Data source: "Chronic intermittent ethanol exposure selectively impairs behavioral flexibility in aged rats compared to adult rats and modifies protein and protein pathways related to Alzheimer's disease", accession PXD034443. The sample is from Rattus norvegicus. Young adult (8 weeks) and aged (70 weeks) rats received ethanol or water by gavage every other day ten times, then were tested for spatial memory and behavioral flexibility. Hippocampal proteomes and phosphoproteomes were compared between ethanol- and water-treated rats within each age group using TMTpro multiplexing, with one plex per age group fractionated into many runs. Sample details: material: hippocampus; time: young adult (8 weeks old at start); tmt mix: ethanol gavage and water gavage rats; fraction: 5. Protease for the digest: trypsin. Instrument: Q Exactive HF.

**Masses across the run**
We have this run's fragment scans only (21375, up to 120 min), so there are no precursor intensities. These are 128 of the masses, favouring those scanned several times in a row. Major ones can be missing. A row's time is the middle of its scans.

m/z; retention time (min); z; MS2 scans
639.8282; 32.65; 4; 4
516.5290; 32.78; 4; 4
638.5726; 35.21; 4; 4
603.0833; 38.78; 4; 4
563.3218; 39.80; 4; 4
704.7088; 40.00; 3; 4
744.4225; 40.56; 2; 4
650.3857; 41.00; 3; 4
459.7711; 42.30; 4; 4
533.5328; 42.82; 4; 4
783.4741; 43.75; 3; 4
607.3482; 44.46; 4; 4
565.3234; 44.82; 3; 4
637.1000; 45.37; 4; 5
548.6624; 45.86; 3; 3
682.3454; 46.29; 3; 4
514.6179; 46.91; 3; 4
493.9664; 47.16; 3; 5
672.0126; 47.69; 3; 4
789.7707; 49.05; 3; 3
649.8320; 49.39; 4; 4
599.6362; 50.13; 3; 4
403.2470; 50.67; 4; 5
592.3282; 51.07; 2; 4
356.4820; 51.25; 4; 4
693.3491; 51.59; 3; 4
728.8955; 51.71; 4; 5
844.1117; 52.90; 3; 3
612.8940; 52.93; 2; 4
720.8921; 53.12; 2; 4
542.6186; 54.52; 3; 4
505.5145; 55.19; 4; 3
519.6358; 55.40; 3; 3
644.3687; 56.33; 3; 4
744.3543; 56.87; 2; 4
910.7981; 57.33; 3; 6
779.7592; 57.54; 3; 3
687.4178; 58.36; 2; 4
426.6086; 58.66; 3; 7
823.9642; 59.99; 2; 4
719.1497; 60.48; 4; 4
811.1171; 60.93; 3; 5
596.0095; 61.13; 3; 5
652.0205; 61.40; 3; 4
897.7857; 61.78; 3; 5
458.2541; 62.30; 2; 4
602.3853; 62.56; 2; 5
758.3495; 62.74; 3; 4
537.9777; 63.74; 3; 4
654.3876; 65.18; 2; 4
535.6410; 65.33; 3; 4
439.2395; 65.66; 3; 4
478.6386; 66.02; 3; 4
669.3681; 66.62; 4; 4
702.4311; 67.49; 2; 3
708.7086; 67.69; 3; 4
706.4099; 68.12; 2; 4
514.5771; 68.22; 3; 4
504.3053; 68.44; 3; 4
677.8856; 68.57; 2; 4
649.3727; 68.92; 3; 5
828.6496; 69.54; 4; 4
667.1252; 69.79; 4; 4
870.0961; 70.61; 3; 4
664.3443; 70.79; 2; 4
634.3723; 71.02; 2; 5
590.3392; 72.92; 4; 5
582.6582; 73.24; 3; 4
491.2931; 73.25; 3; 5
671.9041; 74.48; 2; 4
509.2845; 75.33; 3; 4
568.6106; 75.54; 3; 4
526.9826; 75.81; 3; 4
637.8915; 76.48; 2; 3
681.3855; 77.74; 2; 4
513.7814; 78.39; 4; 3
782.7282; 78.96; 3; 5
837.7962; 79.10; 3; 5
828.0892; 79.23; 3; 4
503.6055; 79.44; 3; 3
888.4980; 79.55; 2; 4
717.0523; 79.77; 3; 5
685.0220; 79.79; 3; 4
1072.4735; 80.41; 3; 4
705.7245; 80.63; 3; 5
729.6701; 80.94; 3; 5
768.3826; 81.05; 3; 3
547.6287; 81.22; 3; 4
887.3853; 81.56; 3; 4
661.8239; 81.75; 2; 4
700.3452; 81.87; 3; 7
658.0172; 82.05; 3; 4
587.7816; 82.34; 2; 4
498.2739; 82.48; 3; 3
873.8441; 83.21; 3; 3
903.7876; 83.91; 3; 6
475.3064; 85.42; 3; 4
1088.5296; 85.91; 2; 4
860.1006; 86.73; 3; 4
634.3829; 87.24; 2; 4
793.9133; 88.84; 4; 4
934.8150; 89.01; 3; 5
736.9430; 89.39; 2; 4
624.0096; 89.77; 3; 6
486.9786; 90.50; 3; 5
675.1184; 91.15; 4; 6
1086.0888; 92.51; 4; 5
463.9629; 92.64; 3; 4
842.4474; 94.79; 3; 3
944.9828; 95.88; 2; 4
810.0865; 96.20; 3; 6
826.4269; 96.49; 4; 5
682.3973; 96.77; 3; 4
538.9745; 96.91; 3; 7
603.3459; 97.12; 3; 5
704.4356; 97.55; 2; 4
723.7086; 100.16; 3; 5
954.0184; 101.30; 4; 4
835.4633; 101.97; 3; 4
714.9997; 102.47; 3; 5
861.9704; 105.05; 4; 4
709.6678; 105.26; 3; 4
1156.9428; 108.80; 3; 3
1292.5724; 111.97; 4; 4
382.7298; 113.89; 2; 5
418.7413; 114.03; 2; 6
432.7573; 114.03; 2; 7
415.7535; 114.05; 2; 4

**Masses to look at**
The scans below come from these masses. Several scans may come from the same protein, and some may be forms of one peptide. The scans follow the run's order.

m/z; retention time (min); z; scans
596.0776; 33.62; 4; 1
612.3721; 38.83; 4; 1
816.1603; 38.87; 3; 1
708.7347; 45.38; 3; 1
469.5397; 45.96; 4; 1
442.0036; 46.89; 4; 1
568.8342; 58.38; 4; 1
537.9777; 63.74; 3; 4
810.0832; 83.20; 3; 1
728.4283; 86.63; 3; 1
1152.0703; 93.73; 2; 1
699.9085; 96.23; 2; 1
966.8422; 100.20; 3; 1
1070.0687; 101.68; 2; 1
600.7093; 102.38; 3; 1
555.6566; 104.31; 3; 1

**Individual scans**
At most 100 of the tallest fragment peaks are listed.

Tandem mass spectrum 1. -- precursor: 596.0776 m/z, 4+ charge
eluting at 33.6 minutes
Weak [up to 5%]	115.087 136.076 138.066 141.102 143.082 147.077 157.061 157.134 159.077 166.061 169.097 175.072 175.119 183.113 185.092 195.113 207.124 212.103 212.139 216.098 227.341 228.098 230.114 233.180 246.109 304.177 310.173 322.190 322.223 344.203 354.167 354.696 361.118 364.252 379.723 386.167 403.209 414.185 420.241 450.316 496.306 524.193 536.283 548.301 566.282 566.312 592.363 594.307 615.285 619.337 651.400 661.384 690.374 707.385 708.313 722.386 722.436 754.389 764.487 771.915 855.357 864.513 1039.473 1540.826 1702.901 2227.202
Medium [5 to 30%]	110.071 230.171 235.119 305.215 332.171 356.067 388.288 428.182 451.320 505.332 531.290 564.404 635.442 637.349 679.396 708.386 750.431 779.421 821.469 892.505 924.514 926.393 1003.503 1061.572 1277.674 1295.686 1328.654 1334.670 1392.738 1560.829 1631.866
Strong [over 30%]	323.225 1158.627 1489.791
Identified fragments:
110.07,immonium H
115.09,internal-AA-CO
141.10,internal-AP-CO
143.08,internal-AA
147.08,internal-SS-CO
157.06,internal-SS-H2O
159.08,internal-SA
169.10,internal-AP
175.07,internal-SS
195.11,internal-PP
207.12,internal-PH-CO
212.10,internal-SAA-H2O
228.10,internal-SSA-H2O
230.11,internal-SAA
235.12,internal-PH
246.11,internal-SSA
305.22,intact tag
332.17,internal-PPH
361.12,internal-C(+57.02)EA
403.21,internal-APPH
451.32,y1
505.33,b2
524.19,internal-PHC(+57.02)E
531.29,y6++
564.40,y2
566.28,internal-PPHPH
592.36,b3
635.44,y3
651.40,a4
661.38,b4-H2O
679.40,b4
708.31,internal-PHC(+57.02)EAL
722.44,a5
750.43,b5
764.49,y4
771.92,y11-H2O++
821.47,b6
864.51,a7
892.51,b7
924.51,y5
1061.57,y6
1158.63,y7
1277.67,y8-H2O
1295.69,y8
1392.74,y9
1489.79,y10
1560.83,y11
1631.87,y12
1702.90,y13
Top hit: (+304.21)-LSSSAAAPPHPHC(+57.02)EALK(+304.21)
Confidence: confident, 99%
Source protein: VPS8 subunit of CORVET complex (Vps8, A0A8I5XWN5)

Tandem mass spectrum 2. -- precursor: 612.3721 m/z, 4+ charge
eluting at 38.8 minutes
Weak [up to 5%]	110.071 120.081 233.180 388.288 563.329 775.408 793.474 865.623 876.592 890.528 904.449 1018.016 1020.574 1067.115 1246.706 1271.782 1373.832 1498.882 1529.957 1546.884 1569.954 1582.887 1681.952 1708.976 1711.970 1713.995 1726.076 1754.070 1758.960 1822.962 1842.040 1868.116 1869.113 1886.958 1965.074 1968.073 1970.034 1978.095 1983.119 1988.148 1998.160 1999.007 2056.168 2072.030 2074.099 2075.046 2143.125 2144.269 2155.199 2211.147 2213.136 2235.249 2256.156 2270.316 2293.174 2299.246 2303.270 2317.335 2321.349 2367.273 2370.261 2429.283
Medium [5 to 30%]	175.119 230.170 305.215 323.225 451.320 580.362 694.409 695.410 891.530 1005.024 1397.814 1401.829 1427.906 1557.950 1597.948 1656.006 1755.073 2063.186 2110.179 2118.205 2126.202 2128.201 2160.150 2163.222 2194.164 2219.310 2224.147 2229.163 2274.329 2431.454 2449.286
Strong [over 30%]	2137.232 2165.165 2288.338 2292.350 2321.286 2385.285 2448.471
Identified fragments:
305.22,intact tag
451.32,y1
580.36,y2
694.41,y3
793.47,y4
890.53,y5
1427.91,b4
Top hit: (+304.21)-K(+304.21)EK(+304.21)EEPVNEK(+304.21)
Confidence: fairly confident, 90%
Source protein: AFG3 like matrix AAA peptidase subunit 2 (Afg3l2, F1LN92)

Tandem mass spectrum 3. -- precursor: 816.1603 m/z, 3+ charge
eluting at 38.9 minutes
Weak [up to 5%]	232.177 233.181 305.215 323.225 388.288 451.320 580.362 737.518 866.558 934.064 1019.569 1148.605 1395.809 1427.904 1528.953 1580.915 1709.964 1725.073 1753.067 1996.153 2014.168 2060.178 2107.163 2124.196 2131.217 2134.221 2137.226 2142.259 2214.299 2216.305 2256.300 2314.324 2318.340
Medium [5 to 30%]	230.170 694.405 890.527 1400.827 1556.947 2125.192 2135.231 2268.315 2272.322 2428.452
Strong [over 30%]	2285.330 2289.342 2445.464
Same neutral mass as scan 2, at another charge and at about the same time. Shared peaks include that scan's b4, y1, y2, y3 and y5.
Identified fragments:
305.22,intact tag
451.32,y1
580.36,y2
694.41,y3
737.52,b1
866.56,b2
890.53,y5
934.06,b8++
1019.57,y6
1148.61,y7
1427.90,b4
1528.95,a5
1556.95,b5
1580.92,y8
1709.96,y9
1725.07,a7
1753.07,b7
1996.15,b9
Top hit: (+304.21)-K(+304.21)EK(+304.21)EEPVNEK(+304.21)
Confidence: fairly confident, 90%
Source protein: AFG3 like matrix AAA peptidase subunit 2 (Afg3l2, F1LN92)

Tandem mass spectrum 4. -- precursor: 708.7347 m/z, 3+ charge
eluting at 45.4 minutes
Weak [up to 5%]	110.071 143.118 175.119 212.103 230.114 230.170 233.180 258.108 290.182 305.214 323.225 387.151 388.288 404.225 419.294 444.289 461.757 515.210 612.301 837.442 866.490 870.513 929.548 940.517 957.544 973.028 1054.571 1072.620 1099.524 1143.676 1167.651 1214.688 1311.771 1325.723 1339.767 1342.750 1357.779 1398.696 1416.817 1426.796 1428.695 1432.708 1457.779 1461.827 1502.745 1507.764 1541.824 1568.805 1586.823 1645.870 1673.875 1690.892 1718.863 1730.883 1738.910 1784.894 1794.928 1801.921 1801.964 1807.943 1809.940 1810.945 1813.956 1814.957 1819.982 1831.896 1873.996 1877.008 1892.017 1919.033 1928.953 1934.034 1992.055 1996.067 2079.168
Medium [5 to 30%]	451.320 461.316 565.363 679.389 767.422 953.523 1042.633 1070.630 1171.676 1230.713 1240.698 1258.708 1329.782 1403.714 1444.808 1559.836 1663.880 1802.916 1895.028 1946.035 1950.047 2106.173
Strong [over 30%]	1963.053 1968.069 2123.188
Identified fragments:
305.21,intact tag
451.32,y1
461.32,b1
565.36,y2
679.39,b10++
767.42,y4
837.44,b13++
866.49,y5
870.51,b5
929.55,a6
940.52,b6-NH3
953.52,y6
957.54,b6
1042.63,a7
1054.57,y7
1070.63,b7
1143.68,a8
1167.65,y8
1171.68,b8
1230.71,a9
1240.70,b9-H2O
1258.71,b9
1329.78,a10
1339.77,b10-H2O
1357.78,b10
1416.82,a11
1426.80,b11-H2O
1444.81,b11
1541.82,b12-H2O
1559.84,b12
1645.87,y13-H2O
1663.88,y13
1673.88,b13
Top hit: (+304.21)-RPPSQSLTSVSDNK(+304.21)
Confidence: confident, 99%
Source protein: a variant or close relative of SH3 domain-containing kinase-binding protein 1 (Sh3kbp1, Q925Q9)

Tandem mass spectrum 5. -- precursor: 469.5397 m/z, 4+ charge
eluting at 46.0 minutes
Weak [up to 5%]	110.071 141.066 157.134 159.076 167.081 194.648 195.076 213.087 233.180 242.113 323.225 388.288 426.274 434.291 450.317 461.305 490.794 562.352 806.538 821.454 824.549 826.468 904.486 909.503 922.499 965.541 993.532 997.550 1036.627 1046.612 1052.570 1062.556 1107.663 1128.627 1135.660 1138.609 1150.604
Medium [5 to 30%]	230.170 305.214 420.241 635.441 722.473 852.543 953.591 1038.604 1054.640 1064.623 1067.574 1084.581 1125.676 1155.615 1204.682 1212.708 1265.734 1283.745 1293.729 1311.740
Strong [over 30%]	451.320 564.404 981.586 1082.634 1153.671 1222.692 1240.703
Identified fragments:
141.07,internal-AS-H2O
159.08,internal-AS
305.21,intact tag
420.24,b1
434.29,y1-NH3
451.32,y1
562.35,internal-K(+304.21)E
564.40,y2
635.44,y3
722.47,y4
824.55,a2
852.54,b2
953.59,a3
981.59,b3
1054.64,a4
1064.62,b4-H2O
1082.63,b4
1125.68,a5
1135.66,b5-H2O
1153.67,b5
1212.71,a6
1222.69,b6-H2O
1240.70,b6
1283.75,a7
1293.73,b7-H2O
1311.74,b7
Top hit: (+304.21)-DK(+304.21)ETASAIK(+304.21)
Confidence: confident, 99%
Source protein: Hyccin PI4KA lipid kinase complex subunit 2 (Hycc2, A0ABK0LQQ4)

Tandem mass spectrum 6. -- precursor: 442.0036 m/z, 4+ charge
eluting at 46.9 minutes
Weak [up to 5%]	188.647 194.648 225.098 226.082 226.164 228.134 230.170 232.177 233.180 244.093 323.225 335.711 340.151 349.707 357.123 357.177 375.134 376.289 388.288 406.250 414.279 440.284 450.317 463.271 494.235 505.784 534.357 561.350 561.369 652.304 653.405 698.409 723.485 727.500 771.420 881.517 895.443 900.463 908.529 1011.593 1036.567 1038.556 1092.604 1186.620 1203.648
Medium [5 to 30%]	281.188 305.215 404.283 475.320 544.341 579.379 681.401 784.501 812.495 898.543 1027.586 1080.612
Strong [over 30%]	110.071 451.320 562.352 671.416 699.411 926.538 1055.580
Identified fragments:
110.07,immonium H
225.10,internal-SH
226.08,internal-NE-H2O
226.16,y1++
228.13,internal-IN
244.09,internal-NE
305.22,intact tag
357.12,internal-NEM-H2O
357.18,internal-INE
375.13,internal-NEM
376.29,a1
404.28,b1
451.32,y1
475.32,b2
494.24,internal-HINE
534.36,a3
544.34,b3-H2O
561.37,y2-H2O
562.35,b3
579.38,y2
671.42,a4
681.40,b4-H2O
699.41,b4
784.50,a5
812.50,b5
898.54,a6
908.53,b6-H2O
926.54,b6
1027.59,a7
1038.56,b7-NH3
1055.58,b7
1186.62,b8
1203.65,y7
Top hit: (+304.21)-VASHINEMQK(+304.21)
Confidence: confident, 99%
Source protein: TIAM Rac1 associated GEF 1 (Tiam1, A0ABK0LCY7)

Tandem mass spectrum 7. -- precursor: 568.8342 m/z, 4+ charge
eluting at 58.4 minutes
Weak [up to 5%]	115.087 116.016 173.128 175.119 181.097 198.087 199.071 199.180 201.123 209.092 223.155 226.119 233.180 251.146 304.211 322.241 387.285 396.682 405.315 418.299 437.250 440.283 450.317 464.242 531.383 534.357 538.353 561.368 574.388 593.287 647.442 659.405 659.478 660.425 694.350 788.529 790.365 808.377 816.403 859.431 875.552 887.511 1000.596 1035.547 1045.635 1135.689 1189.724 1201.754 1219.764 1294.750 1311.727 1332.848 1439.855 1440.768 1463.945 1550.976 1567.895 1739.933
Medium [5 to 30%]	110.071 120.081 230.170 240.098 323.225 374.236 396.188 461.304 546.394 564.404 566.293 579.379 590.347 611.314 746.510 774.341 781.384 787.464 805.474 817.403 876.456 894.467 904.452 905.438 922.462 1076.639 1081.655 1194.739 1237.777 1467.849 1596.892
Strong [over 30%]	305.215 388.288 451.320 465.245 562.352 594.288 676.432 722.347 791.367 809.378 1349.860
Identified fragments:
173.13,internal-SL-CO
201.12,internal-SL
226.12,internal-PQ
305.22,intact tag
437.25,a1
451.32,y1
465.25,b1
546.39,internal-LK(+304.21)
561.37,y2-H2O
562.35,y2-NH3
566.29,a2
579.38,y2
594.29,b2
659.41,y3-NH3
659.48,internal-LLK(+304.21)
676.43,y3
694.35,a3
722.35,b3
746.51,internal-SLLK(+304.21)
781.38,a4
787.46,y4-H2O
791.37,b4-H2O
805.47,y4
809.38,b4
894.47,a5
904.45,b5-H2O
905.44,b5-NH3
922.46,b5
1035.55,b6
1219.76,y5-H2O
1237.78,y5
1332.85,y6-H2O
1439.86,a7
1463.95,y7
1467.85,b7
1550.98,y8
1596.89,b8
Top hit: (+304.21)-C(+57.02)EQSLLK(+304.21)EPQK(+304.21)
Confidence: confident, 99%
Source protein: Neurochondrin (Ncdn, O35095)

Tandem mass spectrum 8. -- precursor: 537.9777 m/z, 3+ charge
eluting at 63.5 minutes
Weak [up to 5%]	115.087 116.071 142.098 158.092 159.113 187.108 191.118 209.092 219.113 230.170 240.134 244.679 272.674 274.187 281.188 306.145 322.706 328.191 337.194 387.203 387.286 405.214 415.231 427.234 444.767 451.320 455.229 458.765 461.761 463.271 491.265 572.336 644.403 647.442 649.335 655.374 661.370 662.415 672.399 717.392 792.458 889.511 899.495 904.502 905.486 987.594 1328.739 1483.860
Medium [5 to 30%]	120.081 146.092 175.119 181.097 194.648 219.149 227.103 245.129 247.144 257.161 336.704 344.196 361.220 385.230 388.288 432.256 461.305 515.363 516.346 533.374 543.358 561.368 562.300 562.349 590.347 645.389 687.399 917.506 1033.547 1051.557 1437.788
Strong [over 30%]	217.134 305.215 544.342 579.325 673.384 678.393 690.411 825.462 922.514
Identified fragments:
120.08,immonium F
158.09,y1-NH3
159.11,internal-SV-CO
175.12,y1
187.11,internal-SV
191.12,internal-FA-CO
209.09,internal-EP-H2O
217.13,internal-PF-CO
219.11,internal-FA
219.15,internal-FV-CO
227.10,internal-EP
245.13,internal-PF
247.14,internal-FV
257.16,y2-NH3
272.67,b2-NH3++
274.19,y2
281.19,b2++
305.22,intact tag
306.15,internal-FAS
336.70,b3-H2O++
337.19,b3-NH3++
344.20,y3-NH3
361.22,y3
385.23,b4-H2O++
405.21,internal-VFAS
415.23,y4-NH3
432.26,y4
458.77,b5-H2O++
461.76,y8++
491.27,internal-PFVF
533.37,a2
543.36,b2-H2O
544.34,b2-NH3
561.37,b2
562.30,y5-NH3
562.35,internal-K(+304.21)E
579.33,y5
649.34,internal-PFVFAS
661.37,y6-NH3
662.42,a3
672.40,b3-H2O
673.38,b3-NH3
678.39,y6
690.41,b3
825.46,y7
904.50,y8-H2O
905.49,y8-NH3
917.51,b5-NH3
922.51,y8
1033.55,y9-H2O
1051.56,y9
1483.86,y10
Top hit: QK(+304.21)EPFVFASVR
Confidence: confident, 99%
Source protein: Neurochondrin (Ncdn, O35095)

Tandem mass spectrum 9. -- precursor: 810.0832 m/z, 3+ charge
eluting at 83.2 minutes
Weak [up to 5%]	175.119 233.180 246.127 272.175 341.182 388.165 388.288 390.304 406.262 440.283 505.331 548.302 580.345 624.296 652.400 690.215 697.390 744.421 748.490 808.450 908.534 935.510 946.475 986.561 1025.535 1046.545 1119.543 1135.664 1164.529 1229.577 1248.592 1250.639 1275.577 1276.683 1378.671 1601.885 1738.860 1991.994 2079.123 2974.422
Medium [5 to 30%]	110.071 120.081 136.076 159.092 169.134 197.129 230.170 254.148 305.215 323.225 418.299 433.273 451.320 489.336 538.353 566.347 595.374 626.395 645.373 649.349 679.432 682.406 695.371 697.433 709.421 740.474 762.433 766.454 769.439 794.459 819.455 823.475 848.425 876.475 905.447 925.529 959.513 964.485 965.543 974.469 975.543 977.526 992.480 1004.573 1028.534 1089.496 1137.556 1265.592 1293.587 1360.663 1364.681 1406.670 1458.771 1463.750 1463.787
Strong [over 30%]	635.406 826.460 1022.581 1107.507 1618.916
Identified fragments:
110.07,immonium H
159.09,immonium W
169.13,internal-PV-CO
197.13,internal-PV
254.15,internal-PVG
305.22,intact tag
341.18,internal-PVGS
390.30,a1
418.30,b1
451.32,y1
489.34,b2
538.35,y2
595.37,y3
626.40,b3
682.41,y4
697.43,b4
769.44,y5
808.45,y6-H2O
826.46,y6
848.43,b5
905.45,b6
925.53,y7
964.49,a7
974.47,b7-H2O
992.48,b7
1004.57,y8-H2O
1022.58,y8
1089.50,b8-H2O
1107.51,b8
1135.66,y9
1265.59,a9
1275.58,b9-H2O
1293.59,b9
1378.67,a10
1406.67,b10
Top hit: (+304.21)-LAHAC(+47.98)GSDWIPVGSSGSK(+304.21)
Confidence: fairly confident, 90%
Source protein: Neurochondrin (Ncdn, O35095)

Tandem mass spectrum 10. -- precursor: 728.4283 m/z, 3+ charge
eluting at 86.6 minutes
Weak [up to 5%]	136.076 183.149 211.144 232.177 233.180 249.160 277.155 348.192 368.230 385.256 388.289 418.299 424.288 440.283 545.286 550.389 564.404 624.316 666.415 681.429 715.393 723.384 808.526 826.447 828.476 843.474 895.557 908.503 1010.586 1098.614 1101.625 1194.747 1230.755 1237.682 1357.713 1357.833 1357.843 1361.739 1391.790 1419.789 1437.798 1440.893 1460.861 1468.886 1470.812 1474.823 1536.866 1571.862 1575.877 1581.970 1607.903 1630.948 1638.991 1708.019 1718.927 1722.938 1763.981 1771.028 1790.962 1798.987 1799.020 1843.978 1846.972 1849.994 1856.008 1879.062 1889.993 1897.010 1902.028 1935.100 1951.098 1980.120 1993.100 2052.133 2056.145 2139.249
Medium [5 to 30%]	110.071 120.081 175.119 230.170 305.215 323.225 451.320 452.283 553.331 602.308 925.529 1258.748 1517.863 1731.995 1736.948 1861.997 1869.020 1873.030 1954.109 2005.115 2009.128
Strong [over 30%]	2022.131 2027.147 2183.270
Identified fragments:
120.08,immonium F
175.12,y1
305.22,intact tag
368.23,y3-NH3
385.26,y3
424.29,a1
452.28,b1
545.29,y4
553.33,b2
602.31,y5
666.42,b3
715.39,y6
826.45,b4
828.48,y7
908.50,y8-NH3
925.53,y8
1230.76,a5
1258.75,b5
1357.83,y9
1440.89,a7
1468.89,b7
1517.86,y10
1581.97,b8
1630.95,y11
1638.99,b9
1732.00,y12
1771.03,a10
1799.02,b10
1879.06,b11-NH3
2183.27,precursor
Top hit: (+304.21)-FTIC(+57.02)K(+304.21)PLLGC(+57.02)PIR
Confidence: confident, 99%
Source protein: Secretion regulating guanine nucleotide exchange factor (Sergef, A0A8I6AL11)

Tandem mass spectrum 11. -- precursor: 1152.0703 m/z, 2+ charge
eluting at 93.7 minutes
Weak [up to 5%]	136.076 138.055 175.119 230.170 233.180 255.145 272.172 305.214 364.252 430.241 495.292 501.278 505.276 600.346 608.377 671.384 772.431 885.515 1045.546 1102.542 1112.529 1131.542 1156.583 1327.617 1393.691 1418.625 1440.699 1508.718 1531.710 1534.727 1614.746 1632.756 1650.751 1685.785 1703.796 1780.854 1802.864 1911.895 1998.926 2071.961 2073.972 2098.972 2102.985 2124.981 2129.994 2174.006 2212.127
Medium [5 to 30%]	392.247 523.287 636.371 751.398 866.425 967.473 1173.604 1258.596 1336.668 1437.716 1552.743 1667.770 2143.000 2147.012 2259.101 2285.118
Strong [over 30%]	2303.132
Identified fragments:
136.08,immonium Y
175.12,y1
255.15,y2-NH3
272.17,y2
305.21,intact tag
364.25,a1
392.25,b1
430.24,y4
495.29,a2
501.28,y5
505.28,b2-H2O
523.29,b2
600.35,y6
608.38,a3
636.37,b3
671.38,y7
751.40,b4
772.43,y8
866.43,b5
885.52,y9
967.47,b6
1045.55,y10
1112.53,b7-H2O
1156.58,y11-NH3
1173.60,y11
1258.60,b8
1336.67,y12
1418.63,b9
1437.72,y13
1531.71,b10
1534.73,y14-H2O
1552.74,y14
1614.75,b11-H2O
1632.76,b11
1650.75,y15-NH3
1667.77,y15
1685.79,b12-H2O
1703.80,b12
1780.85,y16
1802.86,b13
1911.90,y17
2303.13,precursor
Top hit: (+304.21)-SMIDDTYQC(+57.02)LTAVAGTPR
Confidence: confident, 99%
Source protein: Neurochondrin (Ncdn, O35095)

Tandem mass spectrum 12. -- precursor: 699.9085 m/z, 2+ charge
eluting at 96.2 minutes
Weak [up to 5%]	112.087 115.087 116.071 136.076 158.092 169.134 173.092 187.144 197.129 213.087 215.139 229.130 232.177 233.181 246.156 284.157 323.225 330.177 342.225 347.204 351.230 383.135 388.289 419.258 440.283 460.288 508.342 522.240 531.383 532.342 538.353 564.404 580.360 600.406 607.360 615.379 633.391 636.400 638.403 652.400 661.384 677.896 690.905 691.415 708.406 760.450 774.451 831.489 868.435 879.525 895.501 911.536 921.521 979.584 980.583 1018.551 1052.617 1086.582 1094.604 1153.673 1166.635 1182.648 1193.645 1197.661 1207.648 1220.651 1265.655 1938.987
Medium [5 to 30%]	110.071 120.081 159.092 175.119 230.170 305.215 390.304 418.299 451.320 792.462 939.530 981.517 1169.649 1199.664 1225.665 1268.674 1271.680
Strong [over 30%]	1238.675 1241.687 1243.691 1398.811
Identified fragments:
112.09,immonium R-NH3
120.08,immonium F
158.09,y1-NH3
175.12,y1
229.13,y2-NH3
246.16,y2
305.22,intact tag
330.18,y3-NH3
347.20,y3
390.30,a1
418.30,b1
460.29,y4
522.24,internal-LC(+57.02)TF
531.38,b2
607.36,y5
690.91,precursor-H2O++
691.42,b3
708.41,y6
774.45,b4-H2O
792.46,b4
868.44,y7
911.54,a5
921.52,b5-H2O
939.53,b5
981.52,y8
1052.62,b6
1398.81,precursor
Top hit: (+304.21)-ILC(+57.02)TFLTAR
Confidence: confident, 99%
Source protein: Neurochondrin (Ncdn, O35095)

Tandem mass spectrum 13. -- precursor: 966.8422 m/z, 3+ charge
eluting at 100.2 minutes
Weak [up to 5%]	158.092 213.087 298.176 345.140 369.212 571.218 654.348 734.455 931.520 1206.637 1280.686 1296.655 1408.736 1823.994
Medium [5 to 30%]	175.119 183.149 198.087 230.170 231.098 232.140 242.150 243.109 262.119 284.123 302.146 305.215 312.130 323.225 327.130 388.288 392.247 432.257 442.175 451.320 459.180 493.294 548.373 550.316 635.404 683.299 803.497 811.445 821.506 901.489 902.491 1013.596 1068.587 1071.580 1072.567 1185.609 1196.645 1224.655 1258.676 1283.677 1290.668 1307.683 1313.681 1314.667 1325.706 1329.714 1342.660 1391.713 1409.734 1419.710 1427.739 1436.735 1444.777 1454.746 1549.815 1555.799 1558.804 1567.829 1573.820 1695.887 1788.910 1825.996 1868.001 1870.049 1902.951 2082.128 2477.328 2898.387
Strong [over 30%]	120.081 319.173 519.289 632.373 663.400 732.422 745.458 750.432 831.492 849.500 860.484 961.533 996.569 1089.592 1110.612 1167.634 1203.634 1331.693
Identified fragments:
120.08,immonium F
158.09,y1-NH3
175.12,y1
213.09,internal-TE-H2O
231.10,internal-TE
232.14,y2
242.15,internal-LQ
243.11,internal-QN
262.12,internal-FN
302.15,y3-NH3
305.22,intact tag
319.17,y3
327.13,internal-QTD-H2O
345.14,internal-QTD
392.25,b1
432.26,y4
493.29,b2
519.29,y5
550.32,b3
632.37,y6
635.40,a4
663.40,b4
732.42,b5-H2O
745.46,y7
750.43,b5
821.51,a6
831.49,b6-H2O
849.50,b6
860.48,y8
961.53,y9
996.57,b7
1071.58,y10-H2O
1072.57,y10-NH3
1089.59,y10
1110.61,b8
1167.63,b9
1203.63,y11
1206.64,b10-H2O
1224.66,b10
1307.68,b11-H2O
1313.68,y12-H2O
1314.67,y12-NH3
1325.71,b11
1331.69,y12
1427.74,y13-NH3
1436.74,b12-H2O
1444.78,y13
1454.75,b12
1549.82,b13-H2O
1555.80,y14-H2O
1567.83,b13
1573.82,y14
1695.89,b14
1788.91,y17
1902.95,y18
Top hit: (+304.21)-STGLSVFNGGTELQNQTDLLSLSGR
Confidence: confident, 99%
Source protein: Isoleucine--tRNA ligase, cytoplasmic (Iars1, F1LS86)

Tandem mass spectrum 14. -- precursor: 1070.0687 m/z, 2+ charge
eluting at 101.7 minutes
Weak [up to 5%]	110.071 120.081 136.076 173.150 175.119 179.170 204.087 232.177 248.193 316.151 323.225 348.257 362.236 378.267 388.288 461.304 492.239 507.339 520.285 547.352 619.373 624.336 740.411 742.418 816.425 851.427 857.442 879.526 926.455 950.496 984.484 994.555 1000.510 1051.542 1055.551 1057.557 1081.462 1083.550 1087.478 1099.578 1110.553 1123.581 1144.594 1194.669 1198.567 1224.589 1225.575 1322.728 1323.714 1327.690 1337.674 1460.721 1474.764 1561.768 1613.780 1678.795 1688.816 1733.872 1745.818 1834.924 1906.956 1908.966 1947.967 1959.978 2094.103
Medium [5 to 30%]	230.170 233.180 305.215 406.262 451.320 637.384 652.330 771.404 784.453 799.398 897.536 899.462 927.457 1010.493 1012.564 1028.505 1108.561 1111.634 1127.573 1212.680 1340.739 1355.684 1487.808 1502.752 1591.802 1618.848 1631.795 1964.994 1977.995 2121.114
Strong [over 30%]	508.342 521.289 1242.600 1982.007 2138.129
Identified fragments:
120.08,immonium F
305.22,intact tag
316.15,internal-TVD
378.27,a1
406.26,b1
451.32,y1
508.34,y2
521.29,b2
619.37,y3-H2O
624.34,a3
637.38,y3
652.33,b3
771.40,a4
784.45,y4
799.40,b4
879.53,y5-H2O
897.54,y5
899.46,a5
927.46,b5
994.56,y6-H2O
1000.51,a6
1010.49,b6-H2O
1012.56,y6
1028.51,b6
1099.58,a7
1110.55,b7-NH3
1111.63,y7
1127.57,b7
1194.67,y8-H2O
1212.68,y8
1224.59,b8-H2O
1225.58,b8-NH3
1242.60,b8
1322.73,y9-H2O
1323.71,y9-NH3
1327.69,a9
1337.67,b9-H2O
1340.74,y9
1355.68,b9
1474.76,a10
1487.81,y10
1502.75,b10
1613.78,b11-H2O
1618.85,y11
1631.80,b11
1688.82,b12
1733.87,y12
Top hit: (+304.21)-TDMFQTVDLFEGK(+304.21)
Confidence: confident, 99%
Source protein: Transgelin (Tagln, P31232)

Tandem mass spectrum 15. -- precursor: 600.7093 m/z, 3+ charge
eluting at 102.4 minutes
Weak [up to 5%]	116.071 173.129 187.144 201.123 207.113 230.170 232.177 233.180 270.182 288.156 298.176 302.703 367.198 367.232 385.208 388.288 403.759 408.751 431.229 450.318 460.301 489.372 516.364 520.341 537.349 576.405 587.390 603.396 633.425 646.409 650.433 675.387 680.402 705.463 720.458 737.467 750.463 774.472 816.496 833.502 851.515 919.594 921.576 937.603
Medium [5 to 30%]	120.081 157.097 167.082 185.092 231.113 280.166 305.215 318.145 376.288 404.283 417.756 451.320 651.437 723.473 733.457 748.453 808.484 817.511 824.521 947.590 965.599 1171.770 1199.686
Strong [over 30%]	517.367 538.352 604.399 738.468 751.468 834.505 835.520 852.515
Identified fragments:
120.08,immonium F
157.10,internal-PS-CO
167.08,internal-PS-H2O
173.13,internal-LS-CO
185.09,internal-PS
201.12,internal-LS
280.17,internal-IPS-H2O
288.16,internal-SLS
298.18,internal-IPS
305.22,intact tag
376.29,a1
385.21,internal-PSLS
404.28,b1
451.32,y1
489.37,a2
517.37,b2
520.34,y2-H2O
538.35,y2
576.41,a3
604.40,b3
633.43,y3-H2O
651.44,y3
720.46,y4-H2O
723.47,a4
733.46,b4-H2O
738.47,y4
751.47,b4
817.51,y5-H2O
824.52,a5
834.51,b5-H2O
835.52,y5
852.52,b5
937.60,a6
947.59,b6-H2O
965.60,b6
Top hit: (+304.21)-VLSFTIPSLSK(+304.21)
Confidence: confident, 99%
Source protein: Hyccin PI4KA lipid kinase complex subunit 2 (Hycc2, A0ABK0LQQ4)

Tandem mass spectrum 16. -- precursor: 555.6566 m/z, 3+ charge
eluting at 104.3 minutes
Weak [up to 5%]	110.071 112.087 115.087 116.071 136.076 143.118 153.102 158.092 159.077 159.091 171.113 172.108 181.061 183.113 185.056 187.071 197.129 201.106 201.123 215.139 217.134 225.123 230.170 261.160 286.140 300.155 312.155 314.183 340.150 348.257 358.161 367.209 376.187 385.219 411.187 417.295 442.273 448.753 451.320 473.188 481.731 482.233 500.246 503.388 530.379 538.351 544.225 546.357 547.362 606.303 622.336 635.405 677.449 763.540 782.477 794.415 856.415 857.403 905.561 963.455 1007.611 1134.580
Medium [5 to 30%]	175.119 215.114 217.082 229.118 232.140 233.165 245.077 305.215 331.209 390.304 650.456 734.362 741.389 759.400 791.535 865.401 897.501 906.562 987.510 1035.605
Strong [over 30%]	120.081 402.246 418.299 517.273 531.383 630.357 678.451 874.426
Identified fragments:
112.09,immonium R-NH3
120.08,immonium F
143.12,internal-AV-CO
158.09,y1-NH3
159.08,internal-DA-CO
171.11,internal-AV
175.12,y1
187.07,internal-DA
201.12,internal-ID-CO
215.11,y2-NH3
217.08,internal-DE-CO
229.12,internal-ID
232.14,y2
233.17,internal-LF-CO
245.08,internal-DE
261.16,internal-LF
286.14,internal-DAV
300.16,internal-IDA
305.22,intact tag
314.18,y3-NH3
331.21,y3
340.15,internal-IDE-H2O
358.16,internal-IDE
376.19,internal-FID
385.22,y4-NH3
390.30,a1
402.25,y4
418.30,b1
473.19,internal-DEID
500.25,y5-NH3
503.39,a2
517.27,y5
531.38,b2
630.36,y6
650.46,a3
678.45,b3
741.39,y7-H2O
759.40,y7
763.54,a4
791.54,b4
856.42,y8-H2O
857.40,y8-NH3
874.43,y8
906.56,b5
987.51,y9
1007.61,a6
1035.61,b6
1134.58,y10
Top hit: (+304.21)-ILFIDEIDAVGR
Confidence: confident, 99%
Source protein: AFG3 like matrix AAA peptidase subunit 2 (Afg3l2, F1LN92)

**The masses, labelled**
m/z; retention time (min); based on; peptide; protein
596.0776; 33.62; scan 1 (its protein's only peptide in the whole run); (+304.21)-LSSSAAAPPHPHC(+57.02)EALK(+304.21); Vps8 (rests on one peptide)
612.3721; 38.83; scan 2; (+304.21)-K(+304.21)EK(+304.21)EEPVNEK(+304.21); Afg3l2
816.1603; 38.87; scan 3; (+304.21)-K(+304.21)EK(+304.21)EEPVNEK(+304.21); Afg3l2
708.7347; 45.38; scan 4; (+304.21)-RPPSQSLTSVSDNK(+304.21); a variant or close relative of Sh3kbp1
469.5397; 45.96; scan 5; (+304.21)-DK(+304.21)ETASAIK(+304.21); Hycc2
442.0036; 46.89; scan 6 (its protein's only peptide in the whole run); (+304.21)-VASHINEMQK(+304.21); Tiam1 (rests on one peptide)
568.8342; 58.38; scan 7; (+304.21)-C(+57.02)EQSLLK(+304.21)EPQK(+304.21); Ncdn
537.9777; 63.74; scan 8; QK(+304.21)EPFVFASVR; Ncdn
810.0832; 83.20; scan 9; (+304.21)-LAHAC(+47.98)GSDWIPVGSSGSK(+304.21); Ncdn
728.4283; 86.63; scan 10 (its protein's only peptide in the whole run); (+304.21)-FTIC(+57.02)K(+304.21)PLLGC(+57.02)PIR; Sergef (rests on one peptide)
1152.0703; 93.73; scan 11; (+304.21)-SMIDDTYQC(+57.02)LTAVAGTPR; Ncdn
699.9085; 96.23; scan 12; (+304.21)-ILC(+57.02)TFLTAR; Ncdn
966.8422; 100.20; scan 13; (+304.21)-STGLSVFNGGTELQNQTDLLSLSGR; Iars1
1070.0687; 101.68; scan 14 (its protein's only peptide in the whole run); (+304.21)-TDMFQTVDLFEGK(+304.21); Tagln (rests on one peptide)
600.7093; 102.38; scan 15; (+304.21)-VLSFTIPSLSK(+304.21); Hycc2
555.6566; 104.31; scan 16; (+304.21)-ILFIDEIDAVGR; Afg3l2

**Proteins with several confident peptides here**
- Scans 2, 3 and 16: 2 peptides of AFG3 like matrix AAA peptidase subunit 2 (Afg3l2, F1LN92). These scans cover residues 402-413 and 790-799 of its 802 residues.
- Scans 5 and 15: 2 peptides of Hyccin PI4KA lipid kinase complex subunit 2 (Hycc2, A0ABK0LQQ4). These scans cover residues 122-132 and 473-481 of its 616 residues.
- Scans 7, 8, 9, 11 and 12: 5 peptides of Neurochondrin (Ncdn, O35095). These scans cover residues 132-140, 150-167, 288-305, 351-361 and 387-397 of its 729 residues.